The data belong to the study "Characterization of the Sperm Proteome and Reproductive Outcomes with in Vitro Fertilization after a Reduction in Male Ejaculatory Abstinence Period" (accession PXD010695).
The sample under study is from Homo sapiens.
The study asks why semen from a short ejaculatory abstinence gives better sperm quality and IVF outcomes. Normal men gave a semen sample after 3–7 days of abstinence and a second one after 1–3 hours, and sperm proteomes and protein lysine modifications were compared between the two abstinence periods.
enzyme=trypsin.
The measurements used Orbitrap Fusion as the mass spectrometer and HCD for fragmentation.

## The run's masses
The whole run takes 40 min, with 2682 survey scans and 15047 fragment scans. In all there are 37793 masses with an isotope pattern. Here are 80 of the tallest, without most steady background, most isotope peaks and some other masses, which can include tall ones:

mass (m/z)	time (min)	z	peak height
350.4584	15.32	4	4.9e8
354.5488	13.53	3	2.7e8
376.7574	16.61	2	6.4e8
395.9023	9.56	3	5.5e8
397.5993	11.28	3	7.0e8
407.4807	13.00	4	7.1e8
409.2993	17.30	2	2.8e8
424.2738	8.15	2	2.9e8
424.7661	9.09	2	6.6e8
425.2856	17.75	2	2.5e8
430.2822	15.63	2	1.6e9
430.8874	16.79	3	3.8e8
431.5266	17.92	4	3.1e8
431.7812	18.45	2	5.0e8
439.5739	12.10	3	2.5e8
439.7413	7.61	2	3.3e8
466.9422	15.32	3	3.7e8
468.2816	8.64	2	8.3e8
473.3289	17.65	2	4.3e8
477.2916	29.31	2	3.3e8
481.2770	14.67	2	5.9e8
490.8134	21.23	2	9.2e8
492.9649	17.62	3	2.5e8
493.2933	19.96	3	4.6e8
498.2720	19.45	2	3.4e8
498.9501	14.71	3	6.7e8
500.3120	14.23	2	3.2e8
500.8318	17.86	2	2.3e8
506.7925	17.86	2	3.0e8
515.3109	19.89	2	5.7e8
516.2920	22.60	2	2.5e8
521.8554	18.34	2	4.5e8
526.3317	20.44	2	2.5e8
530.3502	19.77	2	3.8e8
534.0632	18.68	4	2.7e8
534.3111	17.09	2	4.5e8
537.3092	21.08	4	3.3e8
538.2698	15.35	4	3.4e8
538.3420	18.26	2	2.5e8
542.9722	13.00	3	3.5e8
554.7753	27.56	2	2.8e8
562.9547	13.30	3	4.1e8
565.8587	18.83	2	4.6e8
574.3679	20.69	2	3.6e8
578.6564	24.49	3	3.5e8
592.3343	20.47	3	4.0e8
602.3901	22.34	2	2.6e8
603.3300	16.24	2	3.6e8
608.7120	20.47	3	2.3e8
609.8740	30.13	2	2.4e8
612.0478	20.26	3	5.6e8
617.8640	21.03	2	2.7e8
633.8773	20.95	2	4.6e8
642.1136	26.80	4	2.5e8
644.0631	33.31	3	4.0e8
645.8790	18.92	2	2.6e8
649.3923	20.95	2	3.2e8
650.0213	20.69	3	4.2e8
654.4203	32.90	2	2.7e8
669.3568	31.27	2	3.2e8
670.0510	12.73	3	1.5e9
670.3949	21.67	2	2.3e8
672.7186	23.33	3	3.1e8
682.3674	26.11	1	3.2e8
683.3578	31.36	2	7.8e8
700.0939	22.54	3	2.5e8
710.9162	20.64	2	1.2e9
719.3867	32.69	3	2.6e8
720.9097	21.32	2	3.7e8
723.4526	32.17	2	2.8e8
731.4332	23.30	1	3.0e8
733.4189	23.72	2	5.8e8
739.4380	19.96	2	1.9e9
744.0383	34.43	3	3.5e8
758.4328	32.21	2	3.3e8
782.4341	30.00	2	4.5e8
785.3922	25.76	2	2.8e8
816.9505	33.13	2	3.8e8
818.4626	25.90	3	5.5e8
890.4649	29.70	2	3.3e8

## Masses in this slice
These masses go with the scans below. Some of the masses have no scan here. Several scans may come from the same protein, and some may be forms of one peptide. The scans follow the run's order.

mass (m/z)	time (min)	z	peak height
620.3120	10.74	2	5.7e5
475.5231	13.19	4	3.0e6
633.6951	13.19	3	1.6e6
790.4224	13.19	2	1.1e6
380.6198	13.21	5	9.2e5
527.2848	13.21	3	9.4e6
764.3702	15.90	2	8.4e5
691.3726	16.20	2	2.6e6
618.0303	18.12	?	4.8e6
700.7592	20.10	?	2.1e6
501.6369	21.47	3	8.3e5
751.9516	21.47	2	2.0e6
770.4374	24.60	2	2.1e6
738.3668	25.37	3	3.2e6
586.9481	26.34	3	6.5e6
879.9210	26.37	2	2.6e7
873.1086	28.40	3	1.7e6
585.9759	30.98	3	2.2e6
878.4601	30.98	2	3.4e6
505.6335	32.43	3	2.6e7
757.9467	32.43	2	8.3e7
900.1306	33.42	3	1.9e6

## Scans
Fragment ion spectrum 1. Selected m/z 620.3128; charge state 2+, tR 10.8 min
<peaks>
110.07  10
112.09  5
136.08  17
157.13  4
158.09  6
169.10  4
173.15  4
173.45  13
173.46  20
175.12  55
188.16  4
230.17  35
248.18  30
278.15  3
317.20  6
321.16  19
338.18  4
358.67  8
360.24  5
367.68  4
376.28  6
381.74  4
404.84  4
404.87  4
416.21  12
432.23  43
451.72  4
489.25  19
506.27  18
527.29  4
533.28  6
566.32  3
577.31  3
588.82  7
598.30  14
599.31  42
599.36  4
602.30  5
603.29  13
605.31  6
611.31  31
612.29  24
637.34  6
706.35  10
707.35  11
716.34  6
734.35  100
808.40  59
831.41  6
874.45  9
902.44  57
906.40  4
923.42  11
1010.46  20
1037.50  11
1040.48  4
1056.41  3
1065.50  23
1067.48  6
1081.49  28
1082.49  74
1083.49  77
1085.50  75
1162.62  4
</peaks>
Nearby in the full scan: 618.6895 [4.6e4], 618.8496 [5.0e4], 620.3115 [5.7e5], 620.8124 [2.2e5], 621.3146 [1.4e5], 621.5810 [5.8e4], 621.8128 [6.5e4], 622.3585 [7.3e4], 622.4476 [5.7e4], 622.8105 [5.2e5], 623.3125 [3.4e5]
Interpretation: [TMT6plex]-SDTSNPAYR 99%
Annotated peaks:
R-NH3 immonium	112.09
Y immonium	136.08
y1-NH3	158.09
int(PA)	169.10
y1	175.12
tag ion	230.17
b1	317.20
y2-NH3	321.16
y2	338.18
b2	432.23
y4-NH3	489.25
y4	506.27
b3	533.28
b4-H2O	602.30
y5-NH3	603.29
precursor-H2O++	611.31
a5	706.35
y6	707.35
b5-H2O	716.34
b5	734.35
y7	808.40
b6	831.41
a7	874.45
b7	902.44
y8-NH3	906.40
y8	923.42
a8	1037.50
b8	1065.50

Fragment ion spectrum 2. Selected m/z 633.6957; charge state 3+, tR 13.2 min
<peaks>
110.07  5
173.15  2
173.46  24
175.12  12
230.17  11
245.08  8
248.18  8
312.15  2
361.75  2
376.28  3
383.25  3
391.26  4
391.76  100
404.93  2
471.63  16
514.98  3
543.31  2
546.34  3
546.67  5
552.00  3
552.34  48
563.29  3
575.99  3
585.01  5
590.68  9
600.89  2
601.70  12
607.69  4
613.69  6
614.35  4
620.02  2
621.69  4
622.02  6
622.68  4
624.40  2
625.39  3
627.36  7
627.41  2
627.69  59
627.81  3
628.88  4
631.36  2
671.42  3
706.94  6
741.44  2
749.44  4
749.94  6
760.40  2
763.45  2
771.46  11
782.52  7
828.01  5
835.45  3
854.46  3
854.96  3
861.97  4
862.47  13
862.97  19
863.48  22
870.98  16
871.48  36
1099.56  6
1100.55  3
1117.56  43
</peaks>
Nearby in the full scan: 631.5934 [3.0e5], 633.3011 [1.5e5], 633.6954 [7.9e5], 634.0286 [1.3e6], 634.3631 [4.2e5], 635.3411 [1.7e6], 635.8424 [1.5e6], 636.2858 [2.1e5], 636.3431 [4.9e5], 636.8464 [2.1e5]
Interpretation: EDIEASK[TMT6plex]DHLK[TMT6plex]R 99%
Annotated peaks:
H immonium	110.07
y1	175.12
tag ion	230.17
b2	245.08
y4-NH3++	383.25
y4++	391.76
y10+++	552.34
y11+++	590.68
precursor-H2O+++	627.69
b9++	627.81
int(ASK[TMT6plex]D)	631.36
y7++	671.42
y8++	706.94
y9++	771.46
y4	782.52
y10++	828.01
b11-NH3++	854.46
b11-NH3++ isotope	854.96
b11++	862.97
b11++ isotope	863.48
b8	1117.56

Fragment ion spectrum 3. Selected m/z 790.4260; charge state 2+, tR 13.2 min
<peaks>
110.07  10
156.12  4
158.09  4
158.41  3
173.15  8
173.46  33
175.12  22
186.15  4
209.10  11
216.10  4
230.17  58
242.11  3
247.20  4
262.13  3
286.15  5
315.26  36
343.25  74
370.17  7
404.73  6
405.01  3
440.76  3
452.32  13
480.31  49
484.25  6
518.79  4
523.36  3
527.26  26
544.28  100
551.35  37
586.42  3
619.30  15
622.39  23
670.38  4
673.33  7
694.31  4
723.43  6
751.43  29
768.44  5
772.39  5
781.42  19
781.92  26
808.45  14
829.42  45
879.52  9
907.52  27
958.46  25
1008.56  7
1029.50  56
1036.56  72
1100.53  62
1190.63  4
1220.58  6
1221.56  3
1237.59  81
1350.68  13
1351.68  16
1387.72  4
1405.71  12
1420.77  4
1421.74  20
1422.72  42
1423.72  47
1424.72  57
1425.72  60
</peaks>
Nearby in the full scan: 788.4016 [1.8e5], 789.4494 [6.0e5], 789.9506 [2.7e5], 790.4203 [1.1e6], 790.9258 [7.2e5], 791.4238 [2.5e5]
Interpretation: [TMT6plex]-LHAAEGVEPGSQR 99%
Annotated peaks:
H immonium	110.07
y1-NH3	158.09
y1	175.12
int(HA)	209.10
int(SQ)	216.10
tag ion	230.17
int(PGS)	242.11
y2-NH3	286.15
a1	315.26
b1	343.25
int(PGSQ)	370.17
b6++	404.73
a2	452.32
b2	480.31
b8++	518.79
a3	523.36
y5-NH3	527.26
y5	544.28
b3	551.35
y12++	619.30
b4	622.39
y6	673.33
a5	723.43
b5	751.43
y7	772.39
precursor-H2O++	781.42
precursor-H2O++ isotope	781.92
b6	808.45
y8	829.42
a7	879.52
b7	907.52
y9	958.46
a8	1008.56
y10	1029.50
b8	1036.56
y11	1100.53
b10	1190.63
y12	1237.59
b12-H2O	1387.72

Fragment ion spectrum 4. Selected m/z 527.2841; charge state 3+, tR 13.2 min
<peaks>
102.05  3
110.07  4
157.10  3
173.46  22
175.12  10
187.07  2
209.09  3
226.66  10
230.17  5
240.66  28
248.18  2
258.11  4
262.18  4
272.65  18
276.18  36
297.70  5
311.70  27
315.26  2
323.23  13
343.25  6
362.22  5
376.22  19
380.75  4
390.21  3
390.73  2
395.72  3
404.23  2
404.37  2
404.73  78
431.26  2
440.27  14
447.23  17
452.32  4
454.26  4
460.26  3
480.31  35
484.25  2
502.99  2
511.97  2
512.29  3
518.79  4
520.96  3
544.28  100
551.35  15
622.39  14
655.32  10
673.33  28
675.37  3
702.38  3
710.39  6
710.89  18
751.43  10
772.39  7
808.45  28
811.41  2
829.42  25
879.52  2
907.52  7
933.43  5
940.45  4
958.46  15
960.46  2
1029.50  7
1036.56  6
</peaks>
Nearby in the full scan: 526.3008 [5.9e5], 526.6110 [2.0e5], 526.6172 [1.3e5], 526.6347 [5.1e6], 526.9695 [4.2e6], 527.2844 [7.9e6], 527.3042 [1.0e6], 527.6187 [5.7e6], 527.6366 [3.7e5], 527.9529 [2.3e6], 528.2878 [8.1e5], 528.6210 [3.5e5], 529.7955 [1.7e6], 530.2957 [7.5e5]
The same neutral mass as scan 3, at another charge and at about the same time. Shared peaks include scan 3's b8++, y1, y5, y6, y7, y8, y9 and y10.
Interpretation: [TMT6plex]-LHAAEGVEPGSQR 99%
Annotated peaks:
E immonium	102.05
H immonium	110.07
int(GV)	157.10
y1	175.12
int(EG)	187.07
tag ion	230.17
b2++	240.66
int(AEG)	258.11
y5++	272.65
b3++	276.18
b4++	311.70
a1	315.26
b1	343.25
b5++	376.22
y3	390.21
b6-H2O++	395.72
b6++	404.73
y4	447.23
a2	452.32
b7++	454.26
b2	480.31
b8++	518.79
y5	544.28
b3	551.35
b4	622.39
y6-H2O	655.32
y6	673.33
b5	751.43
y7	772.39
b6	808.45
y8-H2O	811.41
y8	829.42
a7	879.52
b7	907.52
y9-H2O	940.45
y9	958.46
y10	1029.50
b8	1036.56

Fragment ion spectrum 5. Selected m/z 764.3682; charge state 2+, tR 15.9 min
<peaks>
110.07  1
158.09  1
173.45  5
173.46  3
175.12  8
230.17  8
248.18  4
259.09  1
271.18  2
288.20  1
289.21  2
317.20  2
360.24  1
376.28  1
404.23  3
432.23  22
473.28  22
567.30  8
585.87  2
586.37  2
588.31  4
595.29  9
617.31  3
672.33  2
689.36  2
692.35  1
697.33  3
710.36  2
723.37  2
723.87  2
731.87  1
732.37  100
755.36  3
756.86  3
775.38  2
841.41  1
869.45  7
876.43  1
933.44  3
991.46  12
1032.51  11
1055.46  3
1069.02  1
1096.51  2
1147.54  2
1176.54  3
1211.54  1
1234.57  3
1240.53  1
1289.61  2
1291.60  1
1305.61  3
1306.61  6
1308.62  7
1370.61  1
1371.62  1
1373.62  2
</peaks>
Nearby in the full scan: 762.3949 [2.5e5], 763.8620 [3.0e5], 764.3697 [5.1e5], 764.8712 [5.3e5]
Interpretation: [TMT6plex]-SDYPM[Oxidation]TDGQLR 99%
Annotated peaks:
y1-NH3	158.09
y1	175.12
tag ion	230.17
y2-NH3	271.18
y2	288.20
a1	289.21
b1	317.20
a2	404.23
b2	432.23
y4	473.28
a3	567.30
y5	588.31
b3	595.29
y6-NH3	672.33
y6	689.36
b4	692.35
precursor-CH4SO++	732.37
precursor-H2O++	755.36
b5-CH4SO	775.38
y8-CH4SO	869.45
b6-CH4SO	876.43
y8	933.44
b7-CH4SO	991.46
y9-CH4SO	1032.51
b7	1055.46
y9	1096.51
y10-CH4SO	1147.54
b9-CH4SO	1176.54
y10	1211.54
b9	1240.53
b10-CH4SO	1289.61

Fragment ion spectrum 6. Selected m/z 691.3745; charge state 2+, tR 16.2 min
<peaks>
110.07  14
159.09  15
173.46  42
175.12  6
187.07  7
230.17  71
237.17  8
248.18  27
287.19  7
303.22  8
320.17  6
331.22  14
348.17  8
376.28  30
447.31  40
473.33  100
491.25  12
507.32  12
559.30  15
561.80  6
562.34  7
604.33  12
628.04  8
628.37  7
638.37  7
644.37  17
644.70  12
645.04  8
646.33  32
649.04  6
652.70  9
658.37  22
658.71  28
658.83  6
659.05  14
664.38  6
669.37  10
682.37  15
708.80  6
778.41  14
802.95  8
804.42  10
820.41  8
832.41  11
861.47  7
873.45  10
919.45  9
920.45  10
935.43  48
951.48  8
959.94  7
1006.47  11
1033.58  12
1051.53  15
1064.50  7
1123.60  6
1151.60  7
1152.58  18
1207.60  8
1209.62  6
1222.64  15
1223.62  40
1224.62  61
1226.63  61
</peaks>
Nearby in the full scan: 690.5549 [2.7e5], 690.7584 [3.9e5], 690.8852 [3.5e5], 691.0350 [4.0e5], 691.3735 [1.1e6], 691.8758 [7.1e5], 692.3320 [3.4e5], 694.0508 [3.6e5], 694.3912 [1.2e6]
Interpretation: [TMT6plex]-TC[Carbamidomethyl]LSEDAK[TMT6plex] 99%
Annotated peaks:
tag ion	230.17
a1	303.22
b1	331.22
y1	376.28
y2	447.31
b2	491.25
y3	562.34
b3	604.33
precursor-H2O++	682.37
y5	778.41
b5	820.41
b6	935.43
b7	1006.47
y7	1051.53

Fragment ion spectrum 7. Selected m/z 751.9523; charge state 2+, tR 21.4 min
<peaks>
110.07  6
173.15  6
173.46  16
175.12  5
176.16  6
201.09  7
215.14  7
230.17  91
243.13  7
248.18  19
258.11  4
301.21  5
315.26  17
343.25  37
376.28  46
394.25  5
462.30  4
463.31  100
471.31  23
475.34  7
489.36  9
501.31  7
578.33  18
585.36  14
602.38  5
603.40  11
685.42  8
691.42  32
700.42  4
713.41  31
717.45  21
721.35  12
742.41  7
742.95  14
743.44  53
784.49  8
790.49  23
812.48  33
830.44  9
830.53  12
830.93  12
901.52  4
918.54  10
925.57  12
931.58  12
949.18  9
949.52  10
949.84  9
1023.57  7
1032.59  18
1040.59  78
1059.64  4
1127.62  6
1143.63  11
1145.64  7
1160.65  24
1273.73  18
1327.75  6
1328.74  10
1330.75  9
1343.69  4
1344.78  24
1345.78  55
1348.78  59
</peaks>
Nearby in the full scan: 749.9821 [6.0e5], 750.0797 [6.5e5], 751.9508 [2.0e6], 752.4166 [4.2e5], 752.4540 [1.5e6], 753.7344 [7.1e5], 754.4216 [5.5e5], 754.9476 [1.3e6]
Interpretation: [TMT6plex]-LQNQVLDSK[TMT6plex] 99%
Annotated peaks:
tag ion	230.17
a1	315.26
b1	343.25
y1	376.28
y2	463.31
b2	471.31
y3	578.33
b3	585.36
a4	685.42
y4	691.42
b4	713.41
precursor-NH3++	743.44
a5	784.49
y5	790.49
b5	812.48
y6-NH3	901.52
y6	918.54
b6	925.57
b7-NH3	1023.57
y7	1032.59
b7	1040.59
b8	1127.62
y8-NH3	1143.63
y8	1160.65

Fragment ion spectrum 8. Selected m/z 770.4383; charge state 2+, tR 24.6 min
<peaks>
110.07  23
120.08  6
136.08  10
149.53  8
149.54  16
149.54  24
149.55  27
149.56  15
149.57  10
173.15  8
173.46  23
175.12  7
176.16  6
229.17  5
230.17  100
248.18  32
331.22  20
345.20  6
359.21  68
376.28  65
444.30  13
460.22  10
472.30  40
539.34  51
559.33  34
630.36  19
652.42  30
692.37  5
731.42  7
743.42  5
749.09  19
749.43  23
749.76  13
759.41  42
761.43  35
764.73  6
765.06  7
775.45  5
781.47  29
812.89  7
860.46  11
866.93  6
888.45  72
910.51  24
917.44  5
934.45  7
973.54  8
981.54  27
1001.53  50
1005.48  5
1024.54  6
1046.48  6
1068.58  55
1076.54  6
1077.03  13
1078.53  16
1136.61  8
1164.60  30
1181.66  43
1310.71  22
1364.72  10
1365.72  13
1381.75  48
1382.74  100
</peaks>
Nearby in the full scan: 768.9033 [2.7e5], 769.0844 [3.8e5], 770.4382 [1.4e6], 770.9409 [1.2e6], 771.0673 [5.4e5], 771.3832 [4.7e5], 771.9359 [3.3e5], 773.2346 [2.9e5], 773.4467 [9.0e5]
Interpretation: [TMT6plex]-ELSAEELYK[TMT6plex] 99%
Annotated peaks:
Y immonium	136.08
tag ion	230.17
a1	331.22
b1	359.21
y1	376.28
a2	444.30
b2	472.30
y2	539.34
b3	559.33
b4	630.36
y3	652.42
a5	731.42
b5	759.41
precursor-H2O++	761.43
y4	781.47
a6	860.46
b6	888.45
y5	910.51
a7	973.54
y6	981.54
b7	1001.53
y7	1068.58
a8	1136.61
b8	1164.60
y8	1181.66

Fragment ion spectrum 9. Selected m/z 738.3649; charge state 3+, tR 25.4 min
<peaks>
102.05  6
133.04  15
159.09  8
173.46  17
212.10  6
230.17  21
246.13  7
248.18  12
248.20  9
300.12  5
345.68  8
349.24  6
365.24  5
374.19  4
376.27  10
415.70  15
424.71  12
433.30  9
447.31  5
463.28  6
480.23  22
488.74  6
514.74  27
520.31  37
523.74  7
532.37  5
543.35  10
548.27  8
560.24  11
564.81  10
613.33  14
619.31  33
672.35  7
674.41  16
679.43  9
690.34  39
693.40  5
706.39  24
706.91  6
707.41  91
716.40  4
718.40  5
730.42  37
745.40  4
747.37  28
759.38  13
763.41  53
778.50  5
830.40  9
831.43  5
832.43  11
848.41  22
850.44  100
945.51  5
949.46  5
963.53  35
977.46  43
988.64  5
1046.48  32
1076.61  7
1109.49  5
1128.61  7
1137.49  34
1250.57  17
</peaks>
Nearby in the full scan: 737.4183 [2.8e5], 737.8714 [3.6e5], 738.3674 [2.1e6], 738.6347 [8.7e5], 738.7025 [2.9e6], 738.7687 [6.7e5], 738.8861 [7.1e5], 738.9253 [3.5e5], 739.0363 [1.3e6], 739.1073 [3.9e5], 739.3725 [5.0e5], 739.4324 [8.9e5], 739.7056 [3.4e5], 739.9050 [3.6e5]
Interpretation: unassigned

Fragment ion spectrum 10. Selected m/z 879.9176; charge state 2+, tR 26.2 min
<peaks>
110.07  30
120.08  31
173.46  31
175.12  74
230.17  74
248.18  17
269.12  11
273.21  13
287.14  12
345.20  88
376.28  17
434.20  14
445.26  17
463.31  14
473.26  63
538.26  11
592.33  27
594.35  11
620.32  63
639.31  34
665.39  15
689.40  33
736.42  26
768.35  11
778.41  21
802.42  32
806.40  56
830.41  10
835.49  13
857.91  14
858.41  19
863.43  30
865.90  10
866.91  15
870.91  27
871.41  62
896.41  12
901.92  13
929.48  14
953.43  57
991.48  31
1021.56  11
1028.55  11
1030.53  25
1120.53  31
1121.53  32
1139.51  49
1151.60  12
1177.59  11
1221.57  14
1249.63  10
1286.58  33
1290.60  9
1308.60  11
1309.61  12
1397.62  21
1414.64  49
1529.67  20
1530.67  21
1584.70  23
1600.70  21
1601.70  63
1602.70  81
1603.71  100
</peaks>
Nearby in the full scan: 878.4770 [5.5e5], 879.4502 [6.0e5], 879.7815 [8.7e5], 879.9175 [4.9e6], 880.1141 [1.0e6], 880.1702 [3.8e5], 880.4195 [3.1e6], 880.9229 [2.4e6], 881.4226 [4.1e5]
Interpretation: [TMT6plex]-DQFWGQETSFER 99%
Annotated peaks:
F immonium	120.08
y1	175.12
tag ion	230.17
y2-NH3	287.14
b1	345.20
y3-NH3	434.20
a2	445.26
b2	473.26
y4	538.26
a3	592.33
b3	620.32
y5	639.31
y6	768.35
a4	778.41
b4	806.40
b5	863.43
precursor-H2O++	870.91
precursor-NH3++	871.41
y7	896.41
y8	953.43
b6	991.48
b7	1120.53
b7 isotope	1121.53
y9	1139.51
b8	1221.57
y10	1286.58
b9-H2O	1290.60
b9	1308.60
b9 isotope	1309.61
y11-NH3	1397.62
y11	1414.64
b11	1584.70

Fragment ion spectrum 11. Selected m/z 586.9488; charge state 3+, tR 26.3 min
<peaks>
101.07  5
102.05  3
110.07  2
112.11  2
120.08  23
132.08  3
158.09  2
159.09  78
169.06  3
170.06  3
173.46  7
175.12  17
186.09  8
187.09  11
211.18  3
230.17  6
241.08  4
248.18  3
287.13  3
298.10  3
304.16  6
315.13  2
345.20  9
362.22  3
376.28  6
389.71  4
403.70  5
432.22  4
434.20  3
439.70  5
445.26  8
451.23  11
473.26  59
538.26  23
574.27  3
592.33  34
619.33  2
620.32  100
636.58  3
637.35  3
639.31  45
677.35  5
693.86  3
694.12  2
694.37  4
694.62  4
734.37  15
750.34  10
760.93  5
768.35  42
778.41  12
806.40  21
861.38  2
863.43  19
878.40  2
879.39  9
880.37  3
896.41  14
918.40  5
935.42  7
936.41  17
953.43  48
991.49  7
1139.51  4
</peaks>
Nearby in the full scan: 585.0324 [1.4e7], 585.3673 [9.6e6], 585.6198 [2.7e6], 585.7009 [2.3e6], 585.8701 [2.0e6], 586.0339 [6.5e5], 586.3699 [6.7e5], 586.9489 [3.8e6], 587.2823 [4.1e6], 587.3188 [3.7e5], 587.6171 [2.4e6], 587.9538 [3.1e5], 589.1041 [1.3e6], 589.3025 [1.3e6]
The same neutral mass as scan 10, in a different charge state and at about the same time. Shared peaks include scan 10's b6, y1, y4, y5, y6, y7, y8 and y9.
Interpretation: [TMT6plex]-DQFWGQETSFER 99%
Annotated peaks:
Q immonium	101.07
E immonium	102.05
F immonium	120.08
y1-NH3	158.09
W immonium	159.09
y1	175.12
int(GQ)	186.09
tag ion	230.17
y2-NH3	287.13
y2	304.16
int(GQE)	315.13
b1	345.20
y3-NH3	434.20
y7-H2O++	439.70
a2	445.26
y3	451.23
b2	473.26
y4	538.26
a3	592.33
b3	620.32
y5	639.31
y6-H2O	750.34
y6	768.35
a4	778.41
b4	806.40
b5	863.43
y7-H2O	878.40
y7-NH3	879.39
y7	896.41
y8-H2O	935.42
y8-NH3	936.41
y8	953.43
b6	991.49
y9	1139.51

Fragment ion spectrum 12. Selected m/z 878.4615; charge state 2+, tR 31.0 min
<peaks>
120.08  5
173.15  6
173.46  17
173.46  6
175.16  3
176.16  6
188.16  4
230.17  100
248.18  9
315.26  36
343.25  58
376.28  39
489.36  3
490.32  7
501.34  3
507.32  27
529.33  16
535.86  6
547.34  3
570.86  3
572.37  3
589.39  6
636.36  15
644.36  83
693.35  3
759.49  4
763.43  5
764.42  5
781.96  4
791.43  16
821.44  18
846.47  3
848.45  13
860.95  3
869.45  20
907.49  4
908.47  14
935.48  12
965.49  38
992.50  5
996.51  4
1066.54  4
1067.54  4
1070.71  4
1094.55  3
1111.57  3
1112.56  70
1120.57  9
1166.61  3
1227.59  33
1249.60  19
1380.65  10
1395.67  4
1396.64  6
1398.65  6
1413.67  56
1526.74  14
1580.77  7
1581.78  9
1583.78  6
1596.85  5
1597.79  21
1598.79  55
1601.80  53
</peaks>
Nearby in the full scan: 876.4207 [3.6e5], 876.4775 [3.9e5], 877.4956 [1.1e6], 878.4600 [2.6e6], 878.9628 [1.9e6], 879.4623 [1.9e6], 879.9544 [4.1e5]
Interpretation: [TMT6plex]-IWDFGSGQEMK[TMT6plex] 99%
Annotated peaks:
F immonium	120.08
tag ion	230.17
a1	315.26
b1	343.25
y1	376.28
a2	501.34
y2	507.32
b2	529.33
y3	636.36
b3	644.36
a4	763.43
y4	764.42
b4	791.43
y5	821.44
b5	848.45
precursor-H2O++	869.45
a6	907.49
y6	908.47
b6	935.48
y7	965.49
b7	992.50
y8-H2O	1094.55
y8	1112.56
b8	1120.57
y9	1227.59
b9	1249.60
b10	1380.65
y10-H2O	1395.67
y10-NH3	1396.64
y10	1413.67

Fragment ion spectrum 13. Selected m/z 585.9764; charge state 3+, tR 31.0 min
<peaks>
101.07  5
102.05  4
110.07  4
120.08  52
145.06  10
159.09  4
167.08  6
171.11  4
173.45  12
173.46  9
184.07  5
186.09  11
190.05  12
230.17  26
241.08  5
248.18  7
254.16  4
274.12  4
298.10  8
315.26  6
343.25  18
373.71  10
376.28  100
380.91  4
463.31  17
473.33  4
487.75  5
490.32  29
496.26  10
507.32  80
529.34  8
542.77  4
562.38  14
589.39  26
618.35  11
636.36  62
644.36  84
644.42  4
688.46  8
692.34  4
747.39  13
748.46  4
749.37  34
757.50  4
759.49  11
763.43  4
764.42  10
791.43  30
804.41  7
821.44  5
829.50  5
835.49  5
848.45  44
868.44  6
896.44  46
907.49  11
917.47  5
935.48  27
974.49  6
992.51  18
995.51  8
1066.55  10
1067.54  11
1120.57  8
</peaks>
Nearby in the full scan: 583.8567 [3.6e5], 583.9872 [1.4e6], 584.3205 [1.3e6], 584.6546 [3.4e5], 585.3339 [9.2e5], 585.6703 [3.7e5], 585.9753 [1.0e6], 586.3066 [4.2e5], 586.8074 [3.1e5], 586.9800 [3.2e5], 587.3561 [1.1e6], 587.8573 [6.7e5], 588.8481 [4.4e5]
Same neutral mass as scan 12, at another charge and at about the same time. The peaks in common include scan 12's b6, b7, b8, y1, y2, y3, y4 and y5.
Interpretation: [TMT6plex]-IWDFGSGQEMK[TMT6plex] 99%
Annotated peaks:
Q immonium	101.07
E immonium	102.05
F immonium	120.08
int(GS)	145.06
W immonium	159.09
int(GQ)	186.09
tag ion	230.17
y2++	254.16
a1	315.26
b1	343.25
y4-H2O++	373.71
y1	376.28
y2	507.32
b2	529.34
y3-H2O	618.35
y3	636.36
b3	644.36
y4-NH3	747.39
a4	763.43
y4	764.42
b4	791.43
y5-NH3	804.41
y5	821.44
b5	848.45
a6	907.49
b6-H2O	917.47
b6	935.48
b7-H2O	974.49
b7	992.51
b8	1120.57
Looks chimeric with: [TMT6plex]-GEFEGFVAVVNK[TMT6plex] (3+, m/z 585.33): y2 490.32, y3 589.39, y4 688.46, b4 692.34, b5 749.37, y5 759.49, b6 896.44, b7 995.51, b8 1066.55

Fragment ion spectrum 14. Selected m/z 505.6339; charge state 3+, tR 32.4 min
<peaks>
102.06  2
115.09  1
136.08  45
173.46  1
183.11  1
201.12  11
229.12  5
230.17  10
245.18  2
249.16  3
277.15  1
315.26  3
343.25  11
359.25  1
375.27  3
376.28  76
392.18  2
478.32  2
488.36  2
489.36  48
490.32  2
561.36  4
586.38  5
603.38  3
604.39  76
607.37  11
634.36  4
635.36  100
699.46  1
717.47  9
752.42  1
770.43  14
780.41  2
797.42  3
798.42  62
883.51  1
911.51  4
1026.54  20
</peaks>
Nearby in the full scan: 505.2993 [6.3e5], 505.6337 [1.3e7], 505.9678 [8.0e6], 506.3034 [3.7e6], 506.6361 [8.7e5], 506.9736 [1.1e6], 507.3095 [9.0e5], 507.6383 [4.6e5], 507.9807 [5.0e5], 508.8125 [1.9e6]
Interpretation: [TMT6plex]-LYEYLDIK[TMT6plex] 99%
Annotated peaks:
E immonium	102.06
Y immonium	136.08
int(LD-CO)	201.12
int(LD)	229.12
tag ion	230.17
y2++	245.18
int(YL-CO)	249.16
int(YL)	277.15
a1	315.26
b1	343.25
y1-NH3	359.25
y1	376.28
int(YLD)	392.18
a2	478.32
y2	489.36
y3-H2O	586.38
y3	604.39
a3	607.37
b3	635.36
y4-H2O	699.46
y4	717.47
a4	770.43
b4-H2O	780.41
b4	798.42
a5	883.51
b5	911.51
b6	1026.54

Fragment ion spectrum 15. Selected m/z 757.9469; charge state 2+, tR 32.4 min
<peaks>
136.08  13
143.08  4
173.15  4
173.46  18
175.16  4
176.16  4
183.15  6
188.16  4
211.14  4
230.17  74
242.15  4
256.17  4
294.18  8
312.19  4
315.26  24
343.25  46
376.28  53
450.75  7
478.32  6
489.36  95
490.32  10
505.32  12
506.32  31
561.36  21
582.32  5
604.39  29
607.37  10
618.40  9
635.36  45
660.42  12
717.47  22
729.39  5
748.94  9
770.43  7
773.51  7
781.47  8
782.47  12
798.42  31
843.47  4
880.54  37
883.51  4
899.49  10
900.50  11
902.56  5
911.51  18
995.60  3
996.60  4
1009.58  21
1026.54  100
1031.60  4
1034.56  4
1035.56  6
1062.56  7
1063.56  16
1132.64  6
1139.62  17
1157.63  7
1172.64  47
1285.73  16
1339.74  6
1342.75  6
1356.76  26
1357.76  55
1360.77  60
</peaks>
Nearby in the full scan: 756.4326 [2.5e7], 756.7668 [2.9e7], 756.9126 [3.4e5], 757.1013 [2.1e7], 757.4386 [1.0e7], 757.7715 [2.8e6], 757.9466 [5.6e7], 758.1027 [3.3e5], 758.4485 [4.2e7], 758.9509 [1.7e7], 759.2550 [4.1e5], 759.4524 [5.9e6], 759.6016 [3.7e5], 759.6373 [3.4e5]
The same neutral mass as scan 14, at another charge and at about the same time. The peaks in common include that scan's b3, b4, b5, b6, y1, y2, y3 and y4.
Interpretation: [TMT6plex]-LYEYLDIK[TMT6plex] 99%
Annotated peaks:
Y immonium	136.08
tag ion	230.17
a1	315.26
b1	343.25
y1	376.28
a2	478.32
y2	489.36
b2	506.32
y3	604.39
a3	607.37
b3	635.36
y4	717.47
precursor-H2O++	748.94
a4	770.43
b4	798.42
y5	880.54
a5	883.51
b5	911.51
y6	1009.58
b6	1026.54
b7	1139.62
y7	1172.64
Looks chimeric with: [TMT6plex]-HSQFIGYPITLYLEK[TMT6plex] (3+, m/z 756.43): y2 505.32, b3 582.32, y3 618.40, b4 729.39, y4 781.47, b6 899.49, y6 995.60, b7 1062.56

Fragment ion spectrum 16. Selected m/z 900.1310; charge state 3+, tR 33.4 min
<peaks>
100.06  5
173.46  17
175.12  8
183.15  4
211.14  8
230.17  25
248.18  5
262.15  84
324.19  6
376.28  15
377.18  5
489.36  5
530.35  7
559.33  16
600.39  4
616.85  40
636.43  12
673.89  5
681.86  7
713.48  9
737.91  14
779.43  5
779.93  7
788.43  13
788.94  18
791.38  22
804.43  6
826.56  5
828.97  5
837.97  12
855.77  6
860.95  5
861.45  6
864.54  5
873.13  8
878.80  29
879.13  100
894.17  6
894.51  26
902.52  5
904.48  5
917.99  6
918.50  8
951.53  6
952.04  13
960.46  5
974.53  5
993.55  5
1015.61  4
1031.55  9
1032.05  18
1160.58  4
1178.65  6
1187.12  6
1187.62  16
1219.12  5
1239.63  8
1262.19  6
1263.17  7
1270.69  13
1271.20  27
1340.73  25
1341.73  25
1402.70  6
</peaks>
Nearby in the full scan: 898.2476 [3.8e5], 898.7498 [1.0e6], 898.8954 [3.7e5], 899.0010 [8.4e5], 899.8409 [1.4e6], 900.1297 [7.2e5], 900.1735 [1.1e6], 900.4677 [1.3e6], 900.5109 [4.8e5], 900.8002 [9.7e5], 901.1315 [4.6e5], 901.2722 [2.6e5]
Interpretation: [TMT6plex]-TSNK[TMT6plex]IDDIETVINM[Oxidation]LC[Carbamidomethyl]N[Deamidated]SR 99%
Annotated peaks:
y1	175.12
tag ion	230.17
y2	262.15
y3	377.18
b6++	559.33
b7++	616.85
b9++	737.91
b10-H2O++	779.43
b10-H2O++ isotope	779.93
b10++	788.43
b10++ isotope	788.94
b11-H2O++	828.97
b11++	837.97
precursor-CH4SO+++	878.80
b12++	894.51
b13++	951.53
b13++ isotope	952.04
y8-CH4SO	960.46
y10-CH4SO	1160.58
b17++	1219.12
y12-CH4SO	1402.70

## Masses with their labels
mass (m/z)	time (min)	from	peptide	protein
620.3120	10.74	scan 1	[TMT6plex]-SDTSNPAYR	SPESP1
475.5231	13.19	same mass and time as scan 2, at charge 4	EDIEASK[TMT6plex]DHLK[TMT6plex]R	SPESP1
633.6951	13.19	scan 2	EDIEASK[TMT6plex]DHLK[TMT6plex]R	SPESP1
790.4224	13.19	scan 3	[TMT6plex]-LHAAEGVEPGSQR	UBTD2
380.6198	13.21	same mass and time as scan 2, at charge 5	EDIEASK[TMT6plex]DHLK[TMT6plex]R	SPESP1
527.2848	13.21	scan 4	[TMT6plex]-LHAAEGVEPGSQR	UBTD2
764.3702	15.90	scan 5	[TMT6plex]-SDYPM[Oxidation]TDGQLR	UBTD2 (or a close relative)
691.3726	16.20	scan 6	[TMT6plex]-TC[Carbamidomethyl]LSEDAK[TMT6plex]	EIF4G3
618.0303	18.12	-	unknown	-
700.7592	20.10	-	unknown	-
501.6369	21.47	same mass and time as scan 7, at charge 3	[TMT6plex]-LQNQVLDSK[TMT6plex]	WDR64
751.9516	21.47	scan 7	[TMT6plex]-LQNQVLDSK[TMT6plex]	WDR64
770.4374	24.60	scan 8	[TMT6plex]-ELSAEELYK[TMT6plex]	EIF4G3
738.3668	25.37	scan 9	unknown	-
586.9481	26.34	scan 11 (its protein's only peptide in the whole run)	[TMT6plex]-DQFWGQETSFER	MARCHF10 (rests on one peptide)
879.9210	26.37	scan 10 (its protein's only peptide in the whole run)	[TMT6plex]-DQFWGQETSFER	MARCHF10 (rests on one peptide)
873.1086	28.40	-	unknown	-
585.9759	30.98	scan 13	[TMT6plex]-IWDFGSGQEMK[TMT6plex]	WDR64
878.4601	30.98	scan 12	[TMT6plex]-IWDFGSGQEMK[TMT6plex]	WDR64
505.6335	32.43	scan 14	[TMT6plex]-LYEYLDIK[TMT6plex]	SPESP1
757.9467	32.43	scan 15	[TMT6plex]-LYEYLDIK[TMT6plex]	SPESP1
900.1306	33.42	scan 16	[TMT6plex]-TSNK[TMT6plex]IDDIETVINM[Oxidation]LC[Carbamidomethyl]N[Deamidated]SR	SPESP1

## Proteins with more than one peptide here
- Scans 1, 2, 14, 15 and 16: 4 peptides of Sperm equatorial segment protein 1 (SPESP1, Q6UW49). These scans cover residues 243-263, 289-307 and 310-317 of its 350 residues.
- Scans 3, 4 and 5: 2 peptides of Ubiquitin domain-containing protein 2 (UBTD2, Q8WUN7). These scans cover residues 41-51 and 181-193 of its 234 residues. 1 of the peptides could also come from a close relative.
- Scans 6 and 8: 2 peptides of Eukaryotic translation initiation factor 4 gamma 3 (EIF4G3, O43432). These scans cover residues 460-467 and 1420-1428 of its 1585 residues.
- Scans 7, 12 and 13: 2 peptides of WD repeat-containing protein 64 (WDR64, B1ANS9). These scans cover residues 258-266 and 526-536 of its 1081 residues.